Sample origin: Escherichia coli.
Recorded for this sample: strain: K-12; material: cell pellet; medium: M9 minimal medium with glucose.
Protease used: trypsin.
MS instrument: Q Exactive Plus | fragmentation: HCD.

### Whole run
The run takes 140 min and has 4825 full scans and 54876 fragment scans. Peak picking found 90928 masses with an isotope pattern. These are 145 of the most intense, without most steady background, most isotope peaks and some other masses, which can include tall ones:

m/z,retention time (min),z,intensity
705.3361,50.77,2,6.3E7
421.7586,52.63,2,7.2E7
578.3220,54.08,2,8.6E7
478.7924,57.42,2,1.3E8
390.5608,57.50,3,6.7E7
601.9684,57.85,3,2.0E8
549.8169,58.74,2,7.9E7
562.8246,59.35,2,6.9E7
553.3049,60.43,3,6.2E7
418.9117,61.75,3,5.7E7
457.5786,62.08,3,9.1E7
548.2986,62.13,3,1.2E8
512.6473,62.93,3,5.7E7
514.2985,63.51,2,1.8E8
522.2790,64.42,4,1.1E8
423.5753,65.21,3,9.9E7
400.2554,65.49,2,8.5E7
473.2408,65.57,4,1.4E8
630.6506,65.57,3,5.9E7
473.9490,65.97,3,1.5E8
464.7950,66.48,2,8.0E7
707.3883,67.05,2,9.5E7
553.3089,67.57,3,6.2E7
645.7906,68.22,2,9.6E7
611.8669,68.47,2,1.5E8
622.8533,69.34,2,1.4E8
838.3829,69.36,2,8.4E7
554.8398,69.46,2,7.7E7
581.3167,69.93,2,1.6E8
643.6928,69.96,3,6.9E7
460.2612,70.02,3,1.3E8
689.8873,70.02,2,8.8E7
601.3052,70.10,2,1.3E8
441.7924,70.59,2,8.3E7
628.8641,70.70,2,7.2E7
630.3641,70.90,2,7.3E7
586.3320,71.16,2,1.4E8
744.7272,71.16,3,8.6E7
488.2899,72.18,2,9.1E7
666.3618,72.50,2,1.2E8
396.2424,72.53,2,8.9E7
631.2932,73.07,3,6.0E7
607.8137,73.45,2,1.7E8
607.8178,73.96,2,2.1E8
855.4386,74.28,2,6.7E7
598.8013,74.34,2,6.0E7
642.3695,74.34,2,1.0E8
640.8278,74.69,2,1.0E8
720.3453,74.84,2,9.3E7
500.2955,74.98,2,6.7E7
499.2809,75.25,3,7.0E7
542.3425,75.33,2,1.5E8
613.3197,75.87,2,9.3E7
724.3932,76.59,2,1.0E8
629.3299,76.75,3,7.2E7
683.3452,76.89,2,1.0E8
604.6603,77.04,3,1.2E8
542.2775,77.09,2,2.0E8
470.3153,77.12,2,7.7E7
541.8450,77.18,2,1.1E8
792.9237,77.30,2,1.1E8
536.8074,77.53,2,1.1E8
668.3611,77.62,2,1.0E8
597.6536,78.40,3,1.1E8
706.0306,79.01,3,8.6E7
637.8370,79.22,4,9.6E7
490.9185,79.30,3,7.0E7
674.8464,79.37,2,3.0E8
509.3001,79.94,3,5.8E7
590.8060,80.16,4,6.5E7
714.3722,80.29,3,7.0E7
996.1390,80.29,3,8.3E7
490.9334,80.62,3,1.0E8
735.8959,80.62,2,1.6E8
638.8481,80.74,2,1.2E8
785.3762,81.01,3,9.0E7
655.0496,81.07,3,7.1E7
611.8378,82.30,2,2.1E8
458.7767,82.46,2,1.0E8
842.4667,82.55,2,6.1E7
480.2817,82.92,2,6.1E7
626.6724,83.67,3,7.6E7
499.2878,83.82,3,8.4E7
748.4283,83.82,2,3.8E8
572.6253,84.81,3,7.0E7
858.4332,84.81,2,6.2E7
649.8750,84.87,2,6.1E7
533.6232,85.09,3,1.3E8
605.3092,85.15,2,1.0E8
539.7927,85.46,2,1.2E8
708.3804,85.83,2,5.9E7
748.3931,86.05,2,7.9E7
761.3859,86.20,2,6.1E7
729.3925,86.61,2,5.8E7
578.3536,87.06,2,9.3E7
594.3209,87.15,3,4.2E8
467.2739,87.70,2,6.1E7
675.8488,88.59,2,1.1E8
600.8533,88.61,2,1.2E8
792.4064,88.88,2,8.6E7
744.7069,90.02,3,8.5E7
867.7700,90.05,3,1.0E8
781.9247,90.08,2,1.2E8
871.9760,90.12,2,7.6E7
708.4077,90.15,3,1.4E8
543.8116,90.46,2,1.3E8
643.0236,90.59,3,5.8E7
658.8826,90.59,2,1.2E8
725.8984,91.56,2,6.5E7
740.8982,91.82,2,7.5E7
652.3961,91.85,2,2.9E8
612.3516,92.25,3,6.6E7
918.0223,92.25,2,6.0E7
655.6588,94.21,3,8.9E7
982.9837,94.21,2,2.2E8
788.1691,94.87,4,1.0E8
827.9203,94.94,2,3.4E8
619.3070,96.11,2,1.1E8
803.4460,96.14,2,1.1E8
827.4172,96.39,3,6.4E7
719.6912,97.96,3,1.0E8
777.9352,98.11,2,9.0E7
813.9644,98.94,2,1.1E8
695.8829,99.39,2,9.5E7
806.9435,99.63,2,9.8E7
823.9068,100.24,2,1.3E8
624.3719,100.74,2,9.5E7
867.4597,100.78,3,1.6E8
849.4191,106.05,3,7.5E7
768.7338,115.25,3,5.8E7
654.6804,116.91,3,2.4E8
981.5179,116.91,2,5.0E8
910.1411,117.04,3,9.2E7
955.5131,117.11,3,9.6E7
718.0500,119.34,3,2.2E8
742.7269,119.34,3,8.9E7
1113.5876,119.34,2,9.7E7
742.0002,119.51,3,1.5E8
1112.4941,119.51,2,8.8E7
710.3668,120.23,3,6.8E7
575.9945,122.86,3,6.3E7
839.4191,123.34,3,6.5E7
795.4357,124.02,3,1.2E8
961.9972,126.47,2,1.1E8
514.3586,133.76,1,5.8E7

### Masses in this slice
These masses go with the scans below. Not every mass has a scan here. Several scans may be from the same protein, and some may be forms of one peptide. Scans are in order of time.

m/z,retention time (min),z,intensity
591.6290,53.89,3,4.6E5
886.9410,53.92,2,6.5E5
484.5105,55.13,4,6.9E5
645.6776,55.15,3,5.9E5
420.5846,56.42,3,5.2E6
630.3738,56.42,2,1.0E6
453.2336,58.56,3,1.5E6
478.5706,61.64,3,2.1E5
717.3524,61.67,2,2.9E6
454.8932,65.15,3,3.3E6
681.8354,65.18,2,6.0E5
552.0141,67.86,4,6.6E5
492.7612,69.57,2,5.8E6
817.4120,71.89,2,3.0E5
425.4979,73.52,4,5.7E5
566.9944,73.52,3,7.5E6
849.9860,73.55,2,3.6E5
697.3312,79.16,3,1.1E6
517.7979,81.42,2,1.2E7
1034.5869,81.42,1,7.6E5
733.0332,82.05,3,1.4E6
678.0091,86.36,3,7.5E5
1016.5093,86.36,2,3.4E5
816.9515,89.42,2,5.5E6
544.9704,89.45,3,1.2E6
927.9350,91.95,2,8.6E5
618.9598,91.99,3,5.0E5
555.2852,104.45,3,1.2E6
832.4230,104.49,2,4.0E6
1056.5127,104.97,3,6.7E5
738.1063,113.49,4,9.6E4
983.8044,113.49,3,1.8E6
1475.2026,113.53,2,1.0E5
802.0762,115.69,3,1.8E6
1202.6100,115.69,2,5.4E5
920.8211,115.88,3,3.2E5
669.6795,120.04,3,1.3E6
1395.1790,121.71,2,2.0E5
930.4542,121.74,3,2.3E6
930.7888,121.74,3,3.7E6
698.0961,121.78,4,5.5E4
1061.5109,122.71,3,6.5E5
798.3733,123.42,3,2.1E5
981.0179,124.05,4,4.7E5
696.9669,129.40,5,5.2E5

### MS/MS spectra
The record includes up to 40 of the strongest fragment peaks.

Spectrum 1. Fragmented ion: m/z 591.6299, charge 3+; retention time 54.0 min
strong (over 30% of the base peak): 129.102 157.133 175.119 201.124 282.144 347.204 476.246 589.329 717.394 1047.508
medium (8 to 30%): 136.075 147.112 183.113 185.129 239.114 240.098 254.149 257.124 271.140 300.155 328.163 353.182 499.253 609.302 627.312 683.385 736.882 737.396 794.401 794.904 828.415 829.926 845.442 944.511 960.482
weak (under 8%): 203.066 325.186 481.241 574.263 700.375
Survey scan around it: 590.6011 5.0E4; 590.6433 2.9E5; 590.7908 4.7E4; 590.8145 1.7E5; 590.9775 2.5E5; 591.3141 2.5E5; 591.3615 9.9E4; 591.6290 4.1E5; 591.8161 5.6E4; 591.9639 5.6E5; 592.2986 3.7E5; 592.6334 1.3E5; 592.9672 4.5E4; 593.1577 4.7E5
Peaks accounted for: 175.119 (y(1)), 201.124 (a(2)), 203.066 (internal-SD), 257.124 (internal-QQ), 271.140 (internal-AAQ), 282.144 (b(3)-18), 300.155 (b(3)), 328.163 (internal-AQQ), 347.204 (y(3)), 353.182 (b(4)-18), 476.246 (y(4)), 481.241 (b(5)-18), 499.253 (b(5)), 589.329 (y(5)), 609.302 (b(6)-18), 627.312 (b(6)), 717.394 (y(6)), 828.415 (y(7)-17), 845.442 (y(7)), 960.482 (y(8)), 1047.508 (y(9))
Hits:
1. EVAAQQVSDQQLETAR, probability 99%

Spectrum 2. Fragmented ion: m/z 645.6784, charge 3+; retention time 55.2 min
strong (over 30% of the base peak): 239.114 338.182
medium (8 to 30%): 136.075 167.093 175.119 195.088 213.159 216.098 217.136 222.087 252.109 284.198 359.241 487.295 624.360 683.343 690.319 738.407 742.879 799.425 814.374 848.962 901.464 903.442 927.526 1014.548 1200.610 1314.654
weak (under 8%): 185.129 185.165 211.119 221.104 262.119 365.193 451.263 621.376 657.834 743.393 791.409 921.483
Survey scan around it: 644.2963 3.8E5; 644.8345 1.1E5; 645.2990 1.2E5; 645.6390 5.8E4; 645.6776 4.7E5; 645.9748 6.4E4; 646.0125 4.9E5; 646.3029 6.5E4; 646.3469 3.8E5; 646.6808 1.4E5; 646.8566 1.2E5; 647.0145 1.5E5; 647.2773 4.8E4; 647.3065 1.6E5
Peaks accounted for: 136.075 (imm(Y)), 175.119 (y(1)), 185.129 (internal-LA), 185.165 (internal-VL-28), 211.119 (a(2)), 213.159 (internal-VL), 221.104 (b(2)-18), 239.114 (b(2)), 252.109 (internal-NH), 284.198 (internal-VLA), 338.182 (b(3)), 359.241 (y(3)), 451.263 (b(4)), 487.295 (y(4)), 621.376 (b(6)), 624.360 (y(5)), 657.834 (y(11)^2), 738.407 (y(6)), 742.879 (y(13)^2), 799.425 (y(14)^2), 848.962 (y(15)^2), 901.464 (y(7)), 921.483 (b(9)), 1014.548 (y(8)), 1200.610 (y(10)), 1314.654 (y(11))
Hits:
1. THVLAVNGEIYNHQALR, probability 99%

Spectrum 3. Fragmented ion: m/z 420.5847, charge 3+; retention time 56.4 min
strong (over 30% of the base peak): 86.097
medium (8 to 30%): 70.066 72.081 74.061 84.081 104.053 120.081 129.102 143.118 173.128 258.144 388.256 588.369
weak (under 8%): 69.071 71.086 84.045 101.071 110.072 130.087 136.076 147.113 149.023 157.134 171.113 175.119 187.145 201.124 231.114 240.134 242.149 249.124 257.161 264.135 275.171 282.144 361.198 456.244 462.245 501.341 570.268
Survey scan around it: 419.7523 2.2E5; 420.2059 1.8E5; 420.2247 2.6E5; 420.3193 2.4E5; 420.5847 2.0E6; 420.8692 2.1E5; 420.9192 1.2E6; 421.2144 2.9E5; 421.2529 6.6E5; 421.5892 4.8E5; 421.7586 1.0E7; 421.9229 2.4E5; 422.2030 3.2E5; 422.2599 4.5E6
Peaks accounted for: 70.066 (imm(P)), 74.061 (y(1)^2), 84.045 (imm(Q-17)), 84.081 (imm(K-17)), 86.097 (imm(L/I)), 101.071 (imm(Q)), 104.053 (imm(M)), 129.102 (y(1)-18), 130.087 (y(1)-17), 147.113 (y(1)), 173.128 (internal-IS-28), 201.124 (internal-IS), 242.149 (internal-LQ), 257.161 (y(2)-18), 258.144 (y(2)-17), 275.171 (y(2)), 388.256 (y(3)), 501.341 (y(4)), 588.369 (y(5))
Hits:
1. MKPTTISLLQK, probability 99%

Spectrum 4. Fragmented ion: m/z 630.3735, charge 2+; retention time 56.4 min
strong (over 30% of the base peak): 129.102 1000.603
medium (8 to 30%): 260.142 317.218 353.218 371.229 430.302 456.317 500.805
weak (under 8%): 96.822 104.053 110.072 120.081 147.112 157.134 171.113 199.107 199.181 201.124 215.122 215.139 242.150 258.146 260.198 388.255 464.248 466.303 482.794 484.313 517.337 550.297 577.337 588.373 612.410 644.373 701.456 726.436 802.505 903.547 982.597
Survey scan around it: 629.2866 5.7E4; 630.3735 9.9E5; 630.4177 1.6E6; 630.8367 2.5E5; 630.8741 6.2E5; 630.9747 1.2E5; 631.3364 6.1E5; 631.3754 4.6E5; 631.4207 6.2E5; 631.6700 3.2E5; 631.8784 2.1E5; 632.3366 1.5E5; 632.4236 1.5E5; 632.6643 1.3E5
The same neutral mass as scan 3, at another charge and at about the same time. Shared peaks include that scan's y(1), y(3) and y(5).
Peaks accounted for: 104.053 (imm(M)), 129.102 (y(1)-18), 147.112 (y(1)), 258.146 (y(2)-17), 260.142 (b(2)), 371.229 (y(3)-17), 388.255 (y(3)), 484.313 (y(4)-17), 500.805 (y(9)^2), 588.373 (y(5)), 701.456 (y(6)), 802.505 (y(7)), 903.547 (y(8)), 982.597 (y(9)-18), 1000.603 (y(9))
Hits:
1. MKPTTISLLQK, probability 98%

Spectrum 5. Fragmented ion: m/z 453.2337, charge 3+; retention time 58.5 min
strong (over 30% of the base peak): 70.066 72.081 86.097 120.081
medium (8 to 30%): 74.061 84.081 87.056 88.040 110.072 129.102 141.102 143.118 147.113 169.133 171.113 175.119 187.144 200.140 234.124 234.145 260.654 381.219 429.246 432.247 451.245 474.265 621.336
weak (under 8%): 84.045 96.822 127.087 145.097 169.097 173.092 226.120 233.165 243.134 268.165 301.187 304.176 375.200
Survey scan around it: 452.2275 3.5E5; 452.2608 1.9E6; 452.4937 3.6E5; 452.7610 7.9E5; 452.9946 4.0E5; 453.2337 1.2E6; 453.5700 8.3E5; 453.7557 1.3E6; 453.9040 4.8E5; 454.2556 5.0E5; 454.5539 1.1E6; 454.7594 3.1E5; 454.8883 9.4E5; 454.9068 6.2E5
Peaks accounted for: 70.066 (imm(P)), 74.061 (y(1)^2), 84.081 (imm(K-17)), 87.056 (imm(N)), 120.081 (imm(F)), 129.102 (y(1)-18), 147.113 (y(1)), 234.145 (y(2)), 304.176 (b(2)), 432.247 (y(4)), 451.245 (b(3))
Hits:
1. FRFPYNTPTSK, probability 98%

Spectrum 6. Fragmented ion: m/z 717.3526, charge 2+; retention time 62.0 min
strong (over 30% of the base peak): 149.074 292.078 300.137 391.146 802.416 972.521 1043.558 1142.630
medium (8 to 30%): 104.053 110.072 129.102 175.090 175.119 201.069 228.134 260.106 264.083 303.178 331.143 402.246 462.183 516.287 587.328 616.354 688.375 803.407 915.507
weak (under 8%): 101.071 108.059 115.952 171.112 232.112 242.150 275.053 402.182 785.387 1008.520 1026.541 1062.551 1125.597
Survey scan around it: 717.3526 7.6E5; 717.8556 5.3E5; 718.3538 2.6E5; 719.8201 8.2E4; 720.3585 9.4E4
Peaks accounted for: 101.071 (imm(Q)), 104.053 (imm(M)), 171.112 (internal-VA), 175.119 (y(1)), 228.134 (internal-LN), 232.112 (internal-C(+57.02)V-28), 242.150 (internal-AGL), 260.106 (internal-C(+57.02)V), 264.083 (a(2)), 292.078 (b(2)), 303.178 (y(2)), 331.143 (internal-C(+57.02)VA), 391.146 (b(3)), 402.246 (y(3)), 462.183 (b(4)), 516.287 (y(4)), 587.328 (y(5)), 688.375 (y(6)), 785.387 (y(7)-17), 802.416 (y(7)), 915.507 (y(8)), 972.521 (y(9)), 1026.541 (y(10)-17), 1043.558 (y(10)), 1125.597 (y(11)-17), 1142.630 (y(11))
Hits:
1. MC(+57.02)VAGLNTANVQR, probability 99%

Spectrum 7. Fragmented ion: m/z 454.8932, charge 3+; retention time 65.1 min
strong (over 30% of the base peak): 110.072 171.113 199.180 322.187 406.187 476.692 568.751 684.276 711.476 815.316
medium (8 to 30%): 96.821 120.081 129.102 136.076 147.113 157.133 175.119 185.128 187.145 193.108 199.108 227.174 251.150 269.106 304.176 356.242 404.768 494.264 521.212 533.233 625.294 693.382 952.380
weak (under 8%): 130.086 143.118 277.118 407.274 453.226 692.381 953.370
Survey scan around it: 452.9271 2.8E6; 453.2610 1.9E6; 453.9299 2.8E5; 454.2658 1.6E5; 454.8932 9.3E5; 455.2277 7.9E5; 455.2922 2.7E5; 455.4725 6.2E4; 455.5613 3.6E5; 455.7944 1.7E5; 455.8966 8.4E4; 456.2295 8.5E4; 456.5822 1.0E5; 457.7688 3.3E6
Peaks accounted for: 110.072 (imm(H)), 136.076 (imm(Y)), 157.133 (internal-LA-28), 175.119 (y(1)), 185.128 (internal-LA), 199.180 (a(2)), 227.174 (b(2)), 251.150 (internal-LH), 269.106 (internal-HM), 322.187 (internal-ALH), 406.187 (y(3)), 453.226 (internal-ALHM), 476.692 (y(7)^2), 521.212 (y(4)), 533.233 (y(8)^2), 568.751 (y(9)^2), 625.294 (y(10)^2), 684.276 (y(5)), 815.316 (y(6)), 952.380 (y(7))
Hits:
1. LLALHMYDC(+57.02)AR, probability 99%

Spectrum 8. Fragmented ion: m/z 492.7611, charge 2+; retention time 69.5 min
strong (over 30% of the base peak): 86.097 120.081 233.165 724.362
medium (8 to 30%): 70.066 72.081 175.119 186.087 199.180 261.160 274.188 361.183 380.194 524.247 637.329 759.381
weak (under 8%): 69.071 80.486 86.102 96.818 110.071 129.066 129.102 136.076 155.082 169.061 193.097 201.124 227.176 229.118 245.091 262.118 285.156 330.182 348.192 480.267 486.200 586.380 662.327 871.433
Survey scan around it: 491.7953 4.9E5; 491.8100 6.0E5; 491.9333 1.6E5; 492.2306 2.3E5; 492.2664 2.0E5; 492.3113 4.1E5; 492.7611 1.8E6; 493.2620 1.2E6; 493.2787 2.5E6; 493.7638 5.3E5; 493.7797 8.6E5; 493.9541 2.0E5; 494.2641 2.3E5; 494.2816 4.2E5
Peaks accounted for: 86.097 (imm(L/I)), 120.081 (imm(F)), 136.076 (imm(Y)), 175.119 (y(1)), 201.124 (internal-SL), 233.165 (a(2)), 261.160 (b(2)), 330.182 (b(3)-18), 348.192 (b(3)), 361.183 (y(3)), 524.247 (y(4)), 637.329 (y(5)), 724.362 (y(6)), 871.433 (y(7))
Hits:
1. IFSLYGER, probability 99%

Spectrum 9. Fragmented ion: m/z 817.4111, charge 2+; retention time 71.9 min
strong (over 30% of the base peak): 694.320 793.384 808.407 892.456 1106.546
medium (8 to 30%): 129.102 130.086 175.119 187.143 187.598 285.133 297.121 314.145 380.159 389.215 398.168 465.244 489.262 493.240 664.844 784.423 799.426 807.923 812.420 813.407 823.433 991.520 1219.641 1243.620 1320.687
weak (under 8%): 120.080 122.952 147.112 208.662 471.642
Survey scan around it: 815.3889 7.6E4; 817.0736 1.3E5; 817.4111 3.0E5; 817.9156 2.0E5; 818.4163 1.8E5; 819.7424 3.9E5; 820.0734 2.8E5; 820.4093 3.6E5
Peaks accounted for: 129.102 (y(1)-18), 130.086 (y(1)-17), 147.112 (y(1)), 297.121 (b(3)-17), 314.145 (b(3)), 389.215 (y(4)), 398.168 (b(4)-17), 694.320 (y(7)), 793.384 (y(8)), 808.407 (p-18^2), 823.433 (b(8)-18), 892.456 (y(9)), 991.520 (y(10)), 1106.546 (y(11)), 1219.641 (y(12)), 1320.687 (y(13))
Hits:
1. QGQTIDVVVSSMGNAK, probability 99%

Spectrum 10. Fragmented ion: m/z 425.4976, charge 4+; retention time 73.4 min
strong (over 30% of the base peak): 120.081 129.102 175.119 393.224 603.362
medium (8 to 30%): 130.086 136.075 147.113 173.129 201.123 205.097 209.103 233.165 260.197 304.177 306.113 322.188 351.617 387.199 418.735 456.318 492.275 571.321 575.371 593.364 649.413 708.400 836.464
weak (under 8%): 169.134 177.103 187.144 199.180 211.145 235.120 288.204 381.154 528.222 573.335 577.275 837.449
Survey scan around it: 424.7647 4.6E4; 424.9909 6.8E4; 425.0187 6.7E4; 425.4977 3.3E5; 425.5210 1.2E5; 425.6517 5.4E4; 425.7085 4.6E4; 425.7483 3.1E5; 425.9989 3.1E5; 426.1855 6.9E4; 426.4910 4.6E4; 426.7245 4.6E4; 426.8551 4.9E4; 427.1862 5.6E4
Peaks accounted for: 120.081 (imm(F)), 129.102 (y(1)-18), 130.086 (y(1)-17), 147.113 (y(1)), 177.103 (internal-FG-28), 205.097 (internal-FG), 209.103 (b(2)), 211.145 (internal-PL), 235.120 (internal-HP), 260.197 (y(2)), 304.177 (b(3)-18), 322.188 (b(3)), 381.154 (internal-GADH), 393.224 (b(4)), 418.735 (y(8)^2), 456.318 (y(4)), 492.275 (y(9)^2), 603.362 (b(6)), 708.400 (y(6)), 836.464 (y(8))
Hits:
1. HAIAPLLFGADHPVLK, probability 99%

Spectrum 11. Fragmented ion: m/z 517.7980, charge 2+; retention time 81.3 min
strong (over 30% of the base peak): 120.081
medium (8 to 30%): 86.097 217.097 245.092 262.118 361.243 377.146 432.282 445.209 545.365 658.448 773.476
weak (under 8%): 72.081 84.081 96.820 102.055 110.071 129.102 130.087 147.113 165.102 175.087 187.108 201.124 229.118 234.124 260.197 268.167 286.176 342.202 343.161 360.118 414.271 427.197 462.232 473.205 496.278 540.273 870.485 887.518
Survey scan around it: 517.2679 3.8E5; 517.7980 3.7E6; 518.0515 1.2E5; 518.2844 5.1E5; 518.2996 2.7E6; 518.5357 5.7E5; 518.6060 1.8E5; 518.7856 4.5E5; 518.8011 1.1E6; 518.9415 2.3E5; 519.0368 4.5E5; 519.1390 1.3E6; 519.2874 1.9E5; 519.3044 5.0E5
Peaks accounted for: 84.081 (imm(K-17)), 86.097 (imm(L/I)), 120.081 (imm(F)), 129.102 (y(1)-18), 130.087 (y(1)-17), 147.113 (y(1)), 201.124 (internal-DL-28), 229.118 (internal-DL), 234.124 (a(2)), 245.092 (b(2)-17), 260.197 (y(2)), 262.118 (b(2)), 268.167 (internal-LAT-18), 286.176 (internal-LAT), 342.202 (internal-DLL), 343.161 (internal-NDL), 360.118 (b(3)-17), 361.243 (y(3)), 377.146 (b(3)), 414.271 (y(4)-18), 432.282 (y(4)), 473.205 (b(4)-17), 545.365 (y(5)), 658.448 (y(6)), 773.476 (y(7)), 887.518 (y(8))
Hits:
1. FNDLLATLK, probability 99%

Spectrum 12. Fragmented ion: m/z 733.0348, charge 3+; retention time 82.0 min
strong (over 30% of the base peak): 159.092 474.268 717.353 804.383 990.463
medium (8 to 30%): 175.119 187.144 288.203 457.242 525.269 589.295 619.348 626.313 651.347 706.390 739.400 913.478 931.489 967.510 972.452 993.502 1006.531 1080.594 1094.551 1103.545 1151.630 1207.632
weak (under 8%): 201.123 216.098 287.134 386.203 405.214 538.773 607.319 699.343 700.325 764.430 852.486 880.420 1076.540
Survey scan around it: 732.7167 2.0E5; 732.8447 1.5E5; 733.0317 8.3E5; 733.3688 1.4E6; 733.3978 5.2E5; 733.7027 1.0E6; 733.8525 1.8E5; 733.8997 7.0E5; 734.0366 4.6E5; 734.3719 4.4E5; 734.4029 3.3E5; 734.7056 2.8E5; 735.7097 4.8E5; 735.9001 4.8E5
Peaks accounted for: 159.092 (imm(W)), 175.119 (y(1)), 187.144 (a(2)), 216.098 (internal-SQ), 288.203 (y(2)), 405.214 (internal-KEF), 457.242 (y(4)-17), 474.268 (y(4)), 538.773 (b(10)-18^2), 589.295 (y(5)), 619.348 (b(5)), 699.343 (y(6)-18), 700.325 (y(6)-17), 717.353 (y(6)), 804.383 (y(7)), 913.478 (b(9)-18), 931.489 (b(9)), 972.452 (y(8)-18), 990.463 (y(8)), 1076.540 (b(10)-18), 1094.551 (b(10)), 1103.545 (y(9)), 1207.632 (b(11))
Hits:
1. TIKEFPAGSYLWSQDGEIR, probability 99%
Another precursor seems to contribute: VSQALDILTYTNK, 2+, precursor 733.40. Ions: 386.203 (b(4)), 525.269 (y(4)), 626.313 (y(5)), 739.400 (y(6)), 852.486 (y(7)), 967.510 (y(8)), 1080.594 (y(9)), 1151.630 (y(10))

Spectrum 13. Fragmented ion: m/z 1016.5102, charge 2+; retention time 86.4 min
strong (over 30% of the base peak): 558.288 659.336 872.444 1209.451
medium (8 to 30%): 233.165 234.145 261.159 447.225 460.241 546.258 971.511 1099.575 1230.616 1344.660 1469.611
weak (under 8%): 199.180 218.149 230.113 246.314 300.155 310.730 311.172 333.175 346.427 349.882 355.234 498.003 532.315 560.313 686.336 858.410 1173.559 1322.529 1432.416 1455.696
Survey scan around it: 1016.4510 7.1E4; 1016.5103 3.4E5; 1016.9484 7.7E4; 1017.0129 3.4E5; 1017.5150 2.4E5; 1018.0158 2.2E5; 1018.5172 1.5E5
Peaks accounted for: 218.149 (y(2)), 233.165 (a(2)), 261.159 (b(2)), 300.155 (internal-LAD), 333.175 (y(3)), 447.225 (b(4)), 532.315 (a(5)), 558.288 (y(5)), 560.313 (b(5)), 659.336 (y(6)), 872.444 (y(8)), 971.511 (y(9)), 1099.575 (y(10)), 1230.616 (y(11)), 1344.660 (y(12)), 1455.696 (y(13)-17)
Hits:
1. FLADIQNMQVNVTPQDAK, probability 99%

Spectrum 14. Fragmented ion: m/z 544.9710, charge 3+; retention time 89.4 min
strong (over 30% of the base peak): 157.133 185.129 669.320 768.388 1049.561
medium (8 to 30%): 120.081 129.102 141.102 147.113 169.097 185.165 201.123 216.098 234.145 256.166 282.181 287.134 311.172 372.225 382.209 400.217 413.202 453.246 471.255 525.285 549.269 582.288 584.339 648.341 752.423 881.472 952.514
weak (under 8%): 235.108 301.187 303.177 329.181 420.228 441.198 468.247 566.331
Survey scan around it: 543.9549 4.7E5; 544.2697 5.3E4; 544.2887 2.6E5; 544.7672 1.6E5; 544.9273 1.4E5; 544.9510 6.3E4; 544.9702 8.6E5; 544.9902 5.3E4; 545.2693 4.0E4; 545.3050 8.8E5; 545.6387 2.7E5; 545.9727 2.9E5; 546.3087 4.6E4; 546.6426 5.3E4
Peaks accounted for: 120.081 (imm(F)), 129.102 (y(1)-18), 141.102 (internal-PA-28), 147.113 (y(1)), 157.133 (a(2)), 169.097 (internal-PA), 185.129 (b(2)), 216.098 (internal-SAG), 234.145 (y(2)), 235.108 (internal-SF), 256.166 (b(3)), 282.181 (internal-LPA), 287.134 (internal-ASAG), 329.181 (internal-SAGL), 453.246 (b(6)-18), 468.247 (y(4)), 471.255 (b(6)), 525.285 (y(10)^2), 566.331 (b(7)-18), 582.288 (y(5)), 584.339 (b(7)), 669.320 (y(6)), 752.423 (b(9)), 768.388 (y(7)), 881.472 (y(8)), 952.514 (y(9)), 1049.561 (y(10))
Hits:
1. AIASAGLPALVSNSFSK, probability 98%

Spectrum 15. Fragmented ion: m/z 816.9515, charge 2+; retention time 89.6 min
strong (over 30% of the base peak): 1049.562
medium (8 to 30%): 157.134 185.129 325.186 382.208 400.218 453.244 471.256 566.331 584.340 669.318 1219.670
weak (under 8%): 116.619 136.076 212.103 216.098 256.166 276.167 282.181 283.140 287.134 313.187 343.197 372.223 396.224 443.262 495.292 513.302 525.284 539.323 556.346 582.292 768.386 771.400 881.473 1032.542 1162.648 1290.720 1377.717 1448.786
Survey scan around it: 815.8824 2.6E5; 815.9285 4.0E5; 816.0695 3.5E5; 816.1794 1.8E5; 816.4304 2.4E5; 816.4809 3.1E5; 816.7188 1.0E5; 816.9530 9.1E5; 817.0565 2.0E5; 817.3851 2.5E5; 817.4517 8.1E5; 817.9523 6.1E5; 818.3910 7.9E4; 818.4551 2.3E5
The same neutral mass as scan 14, in a different charge state and at about the same time. Recurring here: that scan's b(6), b(7), y(5), y(6), y(7), y(8), y(10) and y(10)^2.
Peaks accounted for: 157.134 (a(2)), 185.129 (b(2)), 216.098 (internal-SAG), 256.166 (b(3)), 282.181 (internal-LPA), 287.134 (internal-ASAG), 325.186 (b(4)-18), 343.197 (b(4)), 396.224 (b(5)-18), 443.262 (a(6)), 453.244 (b(6)-18), 471.256 (b(6)), 525.284 (y(10)^2), 556.346 (a(7)), 566.331 (b(7)-18), 582.292 (y(5)), 584.340 (b(7)), 669.318 (y(6)), 768.386 (y(7)), 881.473 (y(8)), 1032.542 (y(10)-17), 1049.562 (y(10)), 1162.648 (y(11)), 1219.670 (y(12)), 1290.720 (y(13)), 1448.786 (y(15))
Hits:
1. AIASAGLPALVSNSFSK, probability 99%

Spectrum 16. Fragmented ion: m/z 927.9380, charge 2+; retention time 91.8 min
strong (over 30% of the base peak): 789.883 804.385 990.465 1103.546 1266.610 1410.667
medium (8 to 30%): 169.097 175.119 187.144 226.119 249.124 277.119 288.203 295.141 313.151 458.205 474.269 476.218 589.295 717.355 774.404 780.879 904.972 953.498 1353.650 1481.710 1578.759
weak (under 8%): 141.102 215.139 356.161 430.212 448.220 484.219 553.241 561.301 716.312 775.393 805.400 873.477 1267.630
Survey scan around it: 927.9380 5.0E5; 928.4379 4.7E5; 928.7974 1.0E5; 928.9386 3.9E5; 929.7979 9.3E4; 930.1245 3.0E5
Compared with scan 12, this peptide measures about 342.22 Da lighter. Recurring here: that scan's y(1), y(2), y(4), y(5), y(6), y(7), y(8) and y(9).
Peaks accounted for: 141.102 (internal-PA-28), 169.097 (internal-PA), 175.119 (y(1)), 226.119 (internal-PAG), 249.124 (a(2)), 277.119 (b(2)), 288.203 (y(2)), 313.151 (internal-PAGS), 356.161 (b(3)-18), 474.269 (y(4)), 476.218 (internal-PAGSY), 484.219 (b(5)-18), 589.295 (y(5)), 717.355 (y(6)), 780.879 (y(14)-18^2), 789.883 (y(14)^2), 804.385 (y(7)), 990.465 (y(8)), 1103.546 (y(9)), 1266.610 (y(10)), 1353.650 (y(11)), 1410.667 (y(12)), 1481.710 (y(13)), 1578.759 (y(14))
Hits:
1. EFPAGSYLWSQDGEIR, probability 99%

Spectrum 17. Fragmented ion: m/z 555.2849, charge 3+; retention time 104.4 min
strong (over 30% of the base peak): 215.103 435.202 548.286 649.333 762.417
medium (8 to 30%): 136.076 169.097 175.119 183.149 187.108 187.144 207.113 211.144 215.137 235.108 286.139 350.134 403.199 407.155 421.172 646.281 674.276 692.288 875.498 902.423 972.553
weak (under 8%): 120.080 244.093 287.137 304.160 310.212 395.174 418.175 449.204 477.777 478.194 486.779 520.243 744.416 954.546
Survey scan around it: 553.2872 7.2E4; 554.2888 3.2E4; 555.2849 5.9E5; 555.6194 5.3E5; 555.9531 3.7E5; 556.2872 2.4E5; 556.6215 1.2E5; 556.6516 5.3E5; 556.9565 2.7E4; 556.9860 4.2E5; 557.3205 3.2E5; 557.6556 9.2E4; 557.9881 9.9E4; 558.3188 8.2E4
Peaks accounted for: 136.076 (imm(Y)), 175.119 (y(1)), 183.149 (internal-PI-28), 187.108 (a(2)), 187.144 (internal-LT-28), 207.113 (internal-AY-28), 211.144 (internal-PI), 215.103 (b(2)), 215.137 (internal-LT), 235.108 (internal-AY), 244.093 (internal-AGD), 286.139 (b(3)), 287.137 (y(2)-17), 304.160 (y(2)), 350.134 (internal-DAY), 407.155 (internal-YAGD), 418.175 (y(3)-17), 421.172 (internal-DAYA), 435.202 (y(3)), 449.204 (b(4)), 477.777 (y(8)-18^2), 486.779 (y(8)^2), 520.243 (b(5)), 548.286 (y(4)), 649.333 (y(5)), 674.276 (b(7)-18), 692.288 (b(7)), 762.417 (y(6)), 875.498 (y(7)), 902.423 (b(9)), 954.546 (y(8)-18), 972.553 (y(8))
Hits:
1. VDAYAGDPILTLMER, probability 99%

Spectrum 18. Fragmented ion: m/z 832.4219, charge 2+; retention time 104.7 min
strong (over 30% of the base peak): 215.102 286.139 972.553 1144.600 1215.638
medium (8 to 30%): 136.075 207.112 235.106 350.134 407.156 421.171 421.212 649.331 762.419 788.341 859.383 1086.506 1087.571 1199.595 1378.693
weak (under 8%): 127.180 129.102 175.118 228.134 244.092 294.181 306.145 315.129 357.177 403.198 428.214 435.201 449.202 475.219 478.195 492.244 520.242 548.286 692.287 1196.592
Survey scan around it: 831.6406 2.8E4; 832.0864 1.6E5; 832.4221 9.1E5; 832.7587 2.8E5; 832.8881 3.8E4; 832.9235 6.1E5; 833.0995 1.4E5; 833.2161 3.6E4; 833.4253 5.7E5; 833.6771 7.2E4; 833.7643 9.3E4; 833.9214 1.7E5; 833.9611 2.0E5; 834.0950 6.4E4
The same neutral mass as scan 17, in a different charge state and at about the same time. Shared peaks include scan 17's b(5), b(7), y(1), y(3), y(4), y(5), y(6) and y(8).
Peaks accounted for: 136.075 (imm(Y)), 175.118 (y(1)), 207.112 (internal-AY-28), 215.102 (b(2)), 235.106 (internal-AY), 244.092 (internal-AGD), 286.139 (b(3)), 306.145 (internal-AYA), 350.134 (internal-DAY), 407.156 (internal-YAGD), 421.171 (internal-DAYA), 435.201 (y(3)), 449.202 (b(4)), 475.219 (internal-TLME), 492.244 (a(5)), 520.242 (b(5)), 548.286 (y(4)), 649.331 (y(5)), 692.287 (b(7)), 762.419 (y(6)), 972.553 (y(8)), 1087.571 (y(9)), 1144.600 (y(10)), 1215.638 (y(11)), 1378.693 (y(12))
Hits:
1. VDAYAGDPILTLMER, probability 99%

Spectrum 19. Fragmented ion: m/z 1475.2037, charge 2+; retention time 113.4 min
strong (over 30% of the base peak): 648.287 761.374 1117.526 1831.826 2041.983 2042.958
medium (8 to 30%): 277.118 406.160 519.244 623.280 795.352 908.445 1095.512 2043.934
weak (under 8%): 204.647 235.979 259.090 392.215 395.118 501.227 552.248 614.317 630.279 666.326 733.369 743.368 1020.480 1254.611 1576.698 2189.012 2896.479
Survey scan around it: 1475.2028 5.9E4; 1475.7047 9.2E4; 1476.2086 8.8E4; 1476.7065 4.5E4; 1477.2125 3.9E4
Peaks accounted for: 259.090 (internal-EE), 277.118 (internal-FE), 392.215 (y(4)), 406.160 (internal-FEE), 501.227 (b(4)-18), 519.244 (b(4)), 552.248 (y(5)), 623.280 (y(6)), 630.279 (b(5)-18), 648.287 (b(5)), 743.368 (b(6)-18), 761.374 (b(6)), 908.445 (b(7)), 1020.480 (y(11)), 1117.526 (y(12)), 1576.698 (y(16)), 1831.826 (y(19)), 2041.983 (y(21)), 2043.934 (b(19)), 2189.012 (y(22))
Hits:
1. EIFEELFPLPSAAEC(+57.02)VPGGPSVAC(+57.02)SSAK, probability 90%

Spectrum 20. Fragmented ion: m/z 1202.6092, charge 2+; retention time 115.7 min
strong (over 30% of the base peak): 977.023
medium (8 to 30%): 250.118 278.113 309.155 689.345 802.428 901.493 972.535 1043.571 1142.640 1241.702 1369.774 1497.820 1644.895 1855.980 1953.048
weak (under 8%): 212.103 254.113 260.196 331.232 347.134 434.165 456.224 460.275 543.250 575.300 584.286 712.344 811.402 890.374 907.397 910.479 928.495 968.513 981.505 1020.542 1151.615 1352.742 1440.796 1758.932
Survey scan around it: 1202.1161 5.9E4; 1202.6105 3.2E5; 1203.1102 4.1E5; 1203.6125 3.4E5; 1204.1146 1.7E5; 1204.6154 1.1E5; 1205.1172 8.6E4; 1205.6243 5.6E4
Peaks accounted for: 212.103 (internal-PN), 250.118 (a(2)), 260.196 (y(2)), 278.113 (b(2)), 309.155 (internal-PPN), 331.232 (y(3)), 347.134 (b(3)-18), 434.165 (b(4)-18), 456.224 (internal-PPNF), 460.275 (y(4)), 575.300 (y(5)), 689.345 (y(6)), 802.428 (y(7)), 890.374 (b(8)-17), 901.493 (y(8)), 907.397 (b(8)), 928.495 (y(18)^2), 968.513 (y(19)-17^2), 972.535 (y(9)), 977.023 (y(19)^2), 1020.542 (y(20)^2), 1043.571 (y(10)), 1142.640 (y(11)), 1241.702 (y(12)), 1352.742 (y(13)-17), 1369.774 (y(13)), 1440.796 (y(14)), 1497.820 (y(15)), 1644.895 (y(16)), 1758.932 (y(17)), 1855.980 (y(18)), 1953.048 (y(19))
Hits:
1. NYSSPPNFGAQVVAAVLNDEALK, probability 99%

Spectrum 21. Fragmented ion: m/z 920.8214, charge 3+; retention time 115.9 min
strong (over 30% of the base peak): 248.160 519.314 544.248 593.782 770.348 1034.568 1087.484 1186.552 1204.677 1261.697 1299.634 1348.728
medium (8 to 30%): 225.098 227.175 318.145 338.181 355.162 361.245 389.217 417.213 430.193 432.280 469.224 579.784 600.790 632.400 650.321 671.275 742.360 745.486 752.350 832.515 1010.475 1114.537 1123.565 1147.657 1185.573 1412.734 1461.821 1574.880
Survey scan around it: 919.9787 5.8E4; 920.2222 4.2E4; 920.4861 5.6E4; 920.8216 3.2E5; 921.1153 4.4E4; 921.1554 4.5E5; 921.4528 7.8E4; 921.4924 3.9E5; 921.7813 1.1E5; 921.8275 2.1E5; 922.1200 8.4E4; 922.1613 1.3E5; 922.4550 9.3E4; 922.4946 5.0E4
Peaks accounted for: 225.098 (b(2)), 227.175 (internal-LL), 248.160 (y(2)), 318.145 (internal-PYG), 338.181 (b(3)), 361.245 (y(3)), 417.213 (internal-VPYG), 432.280 (y(4)), 469.224 (b(4)), 519.314 (y(5)), 544.248 (b(10)^2), 593.782 (b(11)^2), 632.400 (y(6)), 650.321 (b(12)^2), 671.275 (b(6)), 745.486 (y(7)), 752.350 (b(7)-18), 770.348 (b(7)), 832.515 (y(8)), 1034.568 (y(10)), 1087.484 (b(10)), 1147.657 (y(11)), 1186.552 (b(11)), 1204.677 (y(12)), 1261.697 (y(13)), 1299.634 (b(12)), 1348.728 (y(14)), 1412.734 (b(13)), 1461.821 (y(15)), 1574.880 (y(16))
Hits:
1. SHLMSDVPYGVLLSGGLDSSIISAITK, probability 99%

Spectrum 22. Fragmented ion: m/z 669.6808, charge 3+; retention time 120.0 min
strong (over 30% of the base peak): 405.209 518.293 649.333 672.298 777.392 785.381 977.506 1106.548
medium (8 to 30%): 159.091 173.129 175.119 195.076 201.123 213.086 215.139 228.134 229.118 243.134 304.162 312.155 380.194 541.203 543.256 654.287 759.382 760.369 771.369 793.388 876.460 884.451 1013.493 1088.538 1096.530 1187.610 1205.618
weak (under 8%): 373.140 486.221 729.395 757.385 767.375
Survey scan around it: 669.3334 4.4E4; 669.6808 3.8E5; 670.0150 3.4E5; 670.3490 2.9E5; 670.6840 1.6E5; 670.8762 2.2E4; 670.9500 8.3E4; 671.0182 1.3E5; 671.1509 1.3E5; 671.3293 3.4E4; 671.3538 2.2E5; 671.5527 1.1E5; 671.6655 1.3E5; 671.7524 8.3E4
Peaks accounted for: 159.091 (imm(W)), 173.129 (internal-TV-28), 175.119 (y(1)), 201.123 (internal-TV), 215.139 (a(2)), 229.118 (internal-VE), 243.134 (b(2)), 304.162 (y(2)), 405.209 (y(3)), 486.221 (b(5)), 518.293 (y(4)), 654.287 (b(6)-18), 672.298 (b(6)), 757.385 (a(7)), 767.375 (b(7)-18), 785.381 (b(7)), 884.451 (b(8)), 1013.493 (b(9)), 1096.530 (b(10)-18)
Hits:
1. IEGGEWLVETVKM(+15.99)LTER via the M+1 peak, probability 99%

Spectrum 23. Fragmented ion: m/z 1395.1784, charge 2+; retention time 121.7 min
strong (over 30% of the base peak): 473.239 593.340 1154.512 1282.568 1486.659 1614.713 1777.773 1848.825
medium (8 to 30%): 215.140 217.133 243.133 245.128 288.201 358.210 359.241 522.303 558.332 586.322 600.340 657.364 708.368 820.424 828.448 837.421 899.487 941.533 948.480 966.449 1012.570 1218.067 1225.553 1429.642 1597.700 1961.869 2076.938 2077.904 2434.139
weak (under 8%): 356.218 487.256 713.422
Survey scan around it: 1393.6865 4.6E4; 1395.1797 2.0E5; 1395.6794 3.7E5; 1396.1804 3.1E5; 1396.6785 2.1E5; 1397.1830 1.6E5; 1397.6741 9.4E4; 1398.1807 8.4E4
Peaks accounted for: 215.140 (a(2)), 217.133 (internal-PF-28), 243.133 (b(2)), 245.128 (internal-PF), 288.201 (y(2)), 356.218 (b(3)), 358.210 (internal-IPF), 359.241 (y(3)), 473.239 (internal-PFLD), 522.303 (y(4)), 586.322 (internal-PFLDI), 593.340 (y(5)), 600.340 (b(5)), 657.364 (internal-PFLDIA), 708.368 (y(6)), 713.422 (b(6)), 828.448 (b(7)), 941.533 (b(8)), 966.449 (y(8)), 1012.570 (b(9)), 1154.512 (y(10)), 1225.553 (y(11)), 1282.568 (y(12)), 1429.642 (y(13)), 1486.659 (y(14)), 1597.700 (y(15)-17), 1614.713 (y(15)), 1777.773 (y(16)), 1848.825 (y(17)), 2076.938 (y(19)), 2434.139 (y(22))
Hits:
1. ELIPFLDIAYQGFGAGMEEDAYAIR, probability 99%

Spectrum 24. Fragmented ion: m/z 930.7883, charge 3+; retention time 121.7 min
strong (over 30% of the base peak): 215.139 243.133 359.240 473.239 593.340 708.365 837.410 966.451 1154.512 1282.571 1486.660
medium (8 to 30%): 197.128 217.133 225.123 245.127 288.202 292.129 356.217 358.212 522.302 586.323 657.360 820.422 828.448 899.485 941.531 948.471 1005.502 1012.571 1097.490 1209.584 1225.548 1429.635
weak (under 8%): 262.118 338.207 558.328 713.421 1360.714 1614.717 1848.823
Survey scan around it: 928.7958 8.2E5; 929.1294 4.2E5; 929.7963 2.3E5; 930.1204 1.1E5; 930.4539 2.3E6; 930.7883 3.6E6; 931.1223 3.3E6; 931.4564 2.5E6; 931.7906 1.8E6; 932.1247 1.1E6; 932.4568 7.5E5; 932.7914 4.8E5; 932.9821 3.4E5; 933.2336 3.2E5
Peaks accounted for: 215.139 (a(2)), 217.133 (internal-PF-28), 225.123 (b(2)-18), 243.133 (b(2)), 245.127 (internal-PF), 262.118 (internal-GFG), 288.202 (y(2)), 292.129 (internal-YQ), 338.207 (b(3)-18), 356.217 (b(3)), 358.212 (internal-IPF), 359.240 (y(3)), 473.239 (internal-PFLD), 522.302 (y(4)), 586.323 (internal-PFLDI), 593.340 (y(5)), 657.360 (internal-PFLDIA), 708.365 (y(6)), 713.421 (b(6)), 828.448 (b(7)), 837.410 (y(7)), 941.531 (b(8)), 966.451 (y(8)), 1012.571 (b(9)), 1097.490 (y(9)), 1154.512 (y(10)), 1225.548 (y(11)), 1282.571 (y(12)), 1360.714 (b(12)), 1429.635 (y(13)), 1486.660 (y(14)), 1614.717 (y(15)), 1848.823 (y(17))
Hits:
1. ELIPFLDIAYQGFGAGMEEDAYAIR via the M+1 peak, probability 99%

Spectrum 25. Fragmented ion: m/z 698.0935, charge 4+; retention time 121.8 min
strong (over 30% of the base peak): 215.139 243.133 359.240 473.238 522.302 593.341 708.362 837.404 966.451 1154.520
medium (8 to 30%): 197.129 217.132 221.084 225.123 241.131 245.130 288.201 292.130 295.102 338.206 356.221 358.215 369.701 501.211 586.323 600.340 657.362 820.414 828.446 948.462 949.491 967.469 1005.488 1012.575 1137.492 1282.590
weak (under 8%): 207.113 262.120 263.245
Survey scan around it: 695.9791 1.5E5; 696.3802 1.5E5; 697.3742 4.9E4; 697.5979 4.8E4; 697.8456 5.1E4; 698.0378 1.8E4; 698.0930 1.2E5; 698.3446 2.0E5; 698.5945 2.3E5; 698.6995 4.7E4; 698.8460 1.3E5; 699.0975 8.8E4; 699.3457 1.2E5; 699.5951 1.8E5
The same neutral mass as scan 23, at another charge and at about the same time. Shared peaks include that scan's y(2), y(3), y(4), y(5), y(6), y(8), y(10) and y(12).
Peaks accounted for: 215.139 (a(2)), 217.132 (internal-PF-28), 225.123 (b(2)-18), 243.133 (b(2)), 245.130 (internal-PF), 262.120 (internal-GFG), 288.201 (y(2)), 292.130 (internal-YQ), 338.206 (b(3)-18), 356.221 (b(3)), 358.215 (internal-IPF), 359.240 (y(3)), 473.238 (internal-PFLD), 522.302 (y(4)), 586.323 (internal-PFLDI), 593.341 (y(5)), 600.340 (b(5)), 657.362 (internal-PFLDIA), 708.362 (y(6)), 828.446 (b(7)), 837.404 (y(7)), 966.451 (y(8)), 1012.575 (b(9)), 1137.492 (y(10)-17), 1154.520 (y(10)), 1282.590 (y(12))
Hits:
1. ELIPFLDIAYQGFGAGMEEDAYAIR, probability 99%

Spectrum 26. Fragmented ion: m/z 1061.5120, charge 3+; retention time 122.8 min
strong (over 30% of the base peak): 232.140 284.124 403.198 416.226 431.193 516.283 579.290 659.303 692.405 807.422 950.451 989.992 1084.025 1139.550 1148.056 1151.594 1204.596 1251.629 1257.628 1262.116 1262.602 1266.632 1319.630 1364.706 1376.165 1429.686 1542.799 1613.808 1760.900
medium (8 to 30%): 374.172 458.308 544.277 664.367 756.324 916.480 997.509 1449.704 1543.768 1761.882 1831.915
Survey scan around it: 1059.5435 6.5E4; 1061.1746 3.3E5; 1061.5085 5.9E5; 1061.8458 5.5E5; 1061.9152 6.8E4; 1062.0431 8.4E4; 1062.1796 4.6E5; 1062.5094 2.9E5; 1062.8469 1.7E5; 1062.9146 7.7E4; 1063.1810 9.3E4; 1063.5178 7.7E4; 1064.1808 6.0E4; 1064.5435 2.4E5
Peaks accounted for: 232.140 (y(2)), 284.124 (b(3)), 374.172 (internal-PEF), 403.198 (a(4)), 431.193 (b(4)), 458.308 (y(4)), 516.283 (a(5)), 544.277 (b(5)), 659.303 (b(6)), 692.405 (y(6)), 756.324 (b(7)-18), 807.422 (y(7)), 916.480 (y(16)^2), 989.992 (y(17)^2), 1084.025 (y(19)^2), 1139.550 (y(20)-17^2), 1148.056 (y(20)^2), 1151.594 (y(10)), 1204.596 (y(21)^2), 1262.116 (y(22)^2), 1266.632 (y(11)), 1319.630 (y(23)^2), 1376.165 (y(24)^2), 1429.686 (y(12)), 1449.704 (y(25)^2), 1542.799 (y(13)), 1613.808 (y(14)), 1760.900 (y(15)), 1831.915 (y(16))
Hits:
1. GPEFLDDLQGMFAFALYDSEKDAYLIGR via the M+1 peak, probability 99%

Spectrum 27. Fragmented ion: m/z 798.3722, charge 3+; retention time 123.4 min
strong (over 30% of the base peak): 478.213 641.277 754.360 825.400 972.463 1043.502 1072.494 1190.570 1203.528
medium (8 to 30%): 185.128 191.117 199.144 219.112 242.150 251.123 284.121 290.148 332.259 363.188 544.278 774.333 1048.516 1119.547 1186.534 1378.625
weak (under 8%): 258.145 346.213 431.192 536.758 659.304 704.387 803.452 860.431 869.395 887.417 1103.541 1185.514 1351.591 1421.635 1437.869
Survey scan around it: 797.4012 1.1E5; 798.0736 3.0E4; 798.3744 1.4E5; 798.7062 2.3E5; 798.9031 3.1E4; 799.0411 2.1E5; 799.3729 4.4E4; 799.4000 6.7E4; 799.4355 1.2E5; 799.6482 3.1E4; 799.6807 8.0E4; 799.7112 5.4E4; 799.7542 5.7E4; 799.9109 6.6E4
Peaks accounted for: 185.128 (internal-AL), 191.117 (internal-FA-28), 219.112 (internal-FA), 242.150 (internal-LQ), 258.145 (y(2)-18), 284.121 (b(3)), 290.148 (internal-AFA), 363.188 (y(3)), 431.192 (b(4)), 478.213 (y(4)), 544.278 (b(5)), 641.277 (y(5)), 659.304 (b(6)), 754.360 (y(6)), 774.333 (b(7)), 825.400 (y(7)), 869.395 (b(8)-18), 887.417 (b(8)), 972.463 (y(8)), 1043.502 (y(9)), 1072.494 (b(10)), 1185.514 (b(11)-18), 1190.570 (y(10)), 1203.528 (b(11)), 1378.625 (y(12)), 1421.635 (b(13))
Hits:
1. GPEFLDDLQGMFAFALYDSEK, probability 99%

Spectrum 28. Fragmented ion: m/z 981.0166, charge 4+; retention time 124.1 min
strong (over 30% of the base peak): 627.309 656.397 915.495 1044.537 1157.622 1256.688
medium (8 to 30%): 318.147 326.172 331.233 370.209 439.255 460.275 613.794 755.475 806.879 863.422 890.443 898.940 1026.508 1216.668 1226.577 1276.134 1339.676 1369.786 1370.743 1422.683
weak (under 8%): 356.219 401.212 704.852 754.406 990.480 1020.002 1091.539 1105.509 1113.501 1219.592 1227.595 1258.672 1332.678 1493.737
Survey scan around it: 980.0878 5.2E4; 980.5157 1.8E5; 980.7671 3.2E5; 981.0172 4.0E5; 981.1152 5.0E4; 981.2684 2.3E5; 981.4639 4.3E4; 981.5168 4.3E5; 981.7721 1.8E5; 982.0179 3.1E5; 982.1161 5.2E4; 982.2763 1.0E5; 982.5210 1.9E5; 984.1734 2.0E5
Peaks accounted for: 326.172 (internal-PVE), 331.233 (y(3)), 356.219 (internal-Q(+0.98)LL), 439.255 (internal-PVEL), 460.275 (y(4)), 613.794 (b(12)^2), 656.397 (y(6)), 704.852 (b(14)-18^2), 806.879 (b(16)^2), 863.422 (b(17)^2), 898.940 (b(18)^2), 915.495 (y(8)), 1020.002 (b(20)^2), 1044.537 (y(9)), 1113.501 (b(11)), 1157.622 (y(10)), 1219.592 (b(25)^2), 1226.577 (b(12)), 1256.688 (y(11)), 1276.134 (b(26)^2), 1332.678 (b(27)^2), 1369.786 (y(12))
Hits:
1. VQGRGDEAGDQLLSDALALEAAGAQ(+0.98)LLVLEC(+57.02)VPVELAK via the M+1 peak, probability 50%
2. VQGRGDEAGDQLLSDALALEAAGAQLLVLEC(+57.02)VPVELAK via the M+2 peak, probability 35%
The 1 Da shift has two readings: isotope or deamidation.

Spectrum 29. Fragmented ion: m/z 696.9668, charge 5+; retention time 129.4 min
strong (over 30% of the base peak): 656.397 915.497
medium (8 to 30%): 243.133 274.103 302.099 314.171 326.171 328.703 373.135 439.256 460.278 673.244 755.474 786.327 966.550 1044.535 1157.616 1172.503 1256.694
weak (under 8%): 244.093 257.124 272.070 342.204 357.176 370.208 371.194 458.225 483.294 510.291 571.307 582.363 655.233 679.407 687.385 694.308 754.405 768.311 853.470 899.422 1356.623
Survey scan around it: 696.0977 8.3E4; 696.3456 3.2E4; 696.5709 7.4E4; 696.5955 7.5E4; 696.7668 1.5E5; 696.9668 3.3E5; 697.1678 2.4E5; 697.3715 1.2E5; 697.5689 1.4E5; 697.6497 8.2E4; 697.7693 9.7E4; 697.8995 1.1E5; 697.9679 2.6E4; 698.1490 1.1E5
Peaks accounted for: 243.133 (internal-LE), 244.093 (internal-DQ), 257.124 (internal-GAQ), 274.103 (a(3)), 302.099 (b(3)), 314.171 (internal-ALE), 326.171 (internal-PVE), 328.703 (y(6)^2), 342.204 (internal-VLE), 357.176 (internal-DQL), 370.208 (internal-GAQL), 371.194 (internal-DALA), 373.135 (b(4)), 439.256 (internal-PVEL), 460.278 (y(4)), 510.291 (internal-PVELA), 655.233 (b(7)-18), 656.397 (y(6)), 673.244 (b(7)), 755.474 (y(7)), 768.311 (b(8)-18), 786.327 (b(8)), 899.422 (b(9)), 915.497 (y(8)), 1044.535 (y(9)), 1157.616 (y(10)), 1172.503 (b(12)), 1256.694 (y(11)), 1356.623 (b(14))
Hits:
1. GDEAGDQLLSDALALEAAGAQLLVLEC(+57.02)VPVELAK via the M+2 peak, probability 90%

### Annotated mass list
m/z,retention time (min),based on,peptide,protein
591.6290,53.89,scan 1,EVAAQQVSDQQLETAR,asnB
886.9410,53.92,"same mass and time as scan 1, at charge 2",EVAAQQVSDQQLETAR,asnB
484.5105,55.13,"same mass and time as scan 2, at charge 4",THVLAVNGEIYNHQALR,asnB
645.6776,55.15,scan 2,THVLAVNGEIYNHQALR,asnB
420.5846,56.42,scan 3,MKPTTISLLQK,panB
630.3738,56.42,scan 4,MKPTTISLLQK,panB
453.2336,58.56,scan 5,FRFPYNTPTSK,asnB
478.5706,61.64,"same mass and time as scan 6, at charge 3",MC(+57.02)VAGLNTANVQR,tyrB
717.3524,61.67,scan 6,MC(+57.02)VAGLNTANVQR,tyrB
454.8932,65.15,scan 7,LLALHMYDC(+57.02)AR,asnB
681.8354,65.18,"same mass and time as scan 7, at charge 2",LLALHMYDC(+57.02)AR,asnB
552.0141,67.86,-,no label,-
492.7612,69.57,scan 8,IFSLYGER,tyrB
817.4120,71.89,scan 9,QGQTIDVVVSSMGNAK,flgI
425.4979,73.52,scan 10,HAIAPLLFGADHPVLK,tyrB
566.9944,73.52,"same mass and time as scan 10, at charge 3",HAIAPLLFGADHPVLK,tyrB
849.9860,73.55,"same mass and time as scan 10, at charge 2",HAIAPLLFGADHPVLK,tyrB
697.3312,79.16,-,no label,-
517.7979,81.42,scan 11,FNDLLATLK,tyrB
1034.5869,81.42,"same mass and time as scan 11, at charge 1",FNDLLATLK,tyrB
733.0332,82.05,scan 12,TIKEFPAGSYLWSQDGEIR,asnB
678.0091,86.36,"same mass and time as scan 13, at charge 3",FLADIQNMQVNVTPQDAK,flgI
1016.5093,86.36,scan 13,FLADIQNMQVNVTPQDAK,flgI
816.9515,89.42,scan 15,AIASAGLPALVSNSFSK,tyrB
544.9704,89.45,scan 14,AIASAGLPALVSNSFSK,tyrB
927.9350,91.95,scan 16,EFPAGSYLWSQDGEIR,asnB
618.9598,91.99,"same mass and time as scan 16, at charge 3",EFPAGSYLWSQDGEIR,asnB
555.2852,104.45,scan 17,VDAYAGDPILTLMER,tyrB
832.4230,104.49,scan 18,VDAYAGDPILTLMER,tyrB
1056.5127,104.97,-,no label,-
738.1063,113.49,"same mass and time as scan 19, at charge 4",EIFEELFPLPSAAEC(+57.02)VPGGPSVAC(+57.02)SSAK,asnB
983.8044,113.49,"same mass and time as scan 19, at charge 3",EIFEELFPLPSAAEC(+57.02)VPGGPSVAC(+57.02)SSAK,asnB
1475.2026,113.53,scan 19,EIFEELFPLPSAAEC(+57.02)VPGGPSVAC(+57.02)SSAK,asnB
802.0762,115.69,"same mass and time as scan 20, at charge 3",NYSSPPNFGAQVVAAVLNDEALK,tyrB
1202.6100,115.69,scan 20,NYSSPPNFGAQVVAAVLNDEALK,tyrB
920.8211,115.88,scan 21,SHLMSDVPYGVLLSGGLDSSIISAITK,asnB
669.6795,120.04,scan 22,IEGGEWLVETVKM(+15.99)LTER via the M+1 peak,a variant or close relative of panB
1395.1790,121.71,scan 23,ELIPFLDIAYQGFGAGMEEDAYAIR,tyrB
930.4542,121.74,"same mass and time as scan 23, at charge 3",ELIPFLDIAYQGFGAGMEEDAYAIR,tyrB
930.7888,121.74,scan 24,ELIPFLDIAYQGFGAGMEEDAYAIR via the M+1 peak,tyrB
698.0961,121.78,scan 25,ELIPFLDIAYQGFGAGMEEDAYAIR,tyrB
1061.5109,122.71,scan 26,GPEFLDDLQGMFAFALYDSEKDAYLIGR via the M+1 peak,asnB
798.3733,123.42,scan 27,GPEFLDDLQGMFAFALYDSEK,asnB
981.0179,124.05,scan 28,VQGRGDEAGDQLLSDALALEAAGAQ(+0.98)LLVLEC(+57.02)VPVELAK via the M+1 peak (uncertain),panB
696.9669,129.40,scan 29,GDEAGDQLLSDALALEAAGAQLLVLEC(+57.02)VPVELAK via the M+2 peak,panB

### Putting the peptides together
- Scans 1, 2, 5, 7, 12, 16, 19, 21, 26 and 27: 10 peptides of Asparagine synthetase B [glutamine-hydrolyzing] (asnB, P22106). These scans cover residues 69-85, 111-138, 171-189, 222-248, 378-388, 467-493 and 500-527 of its 554 residues.
- Scans 3, 4, 22, 28 and 29: 4 peptides of 3-methyl-2-oxobutanoate hydroxymethyltransferase (panB, P31057) or of its close relatives.
- Scans 6, 8, 10, 11, 14, 15, 17, 18, 20, 23, 24 and 25: 8 peptides of Aromatic-amino-acid aminotransferase (tyrB, P04693). These scans cover residues 5-19, 77-92, 160-168, 206-255, 283-305 and 376-388 of its 397 residues.
- Scans 9 and 13: 2 peptides of Flagellar P-ring protein (flgI, P58203). These scans cover residues 99-114 and 235-252 of its 365 residues.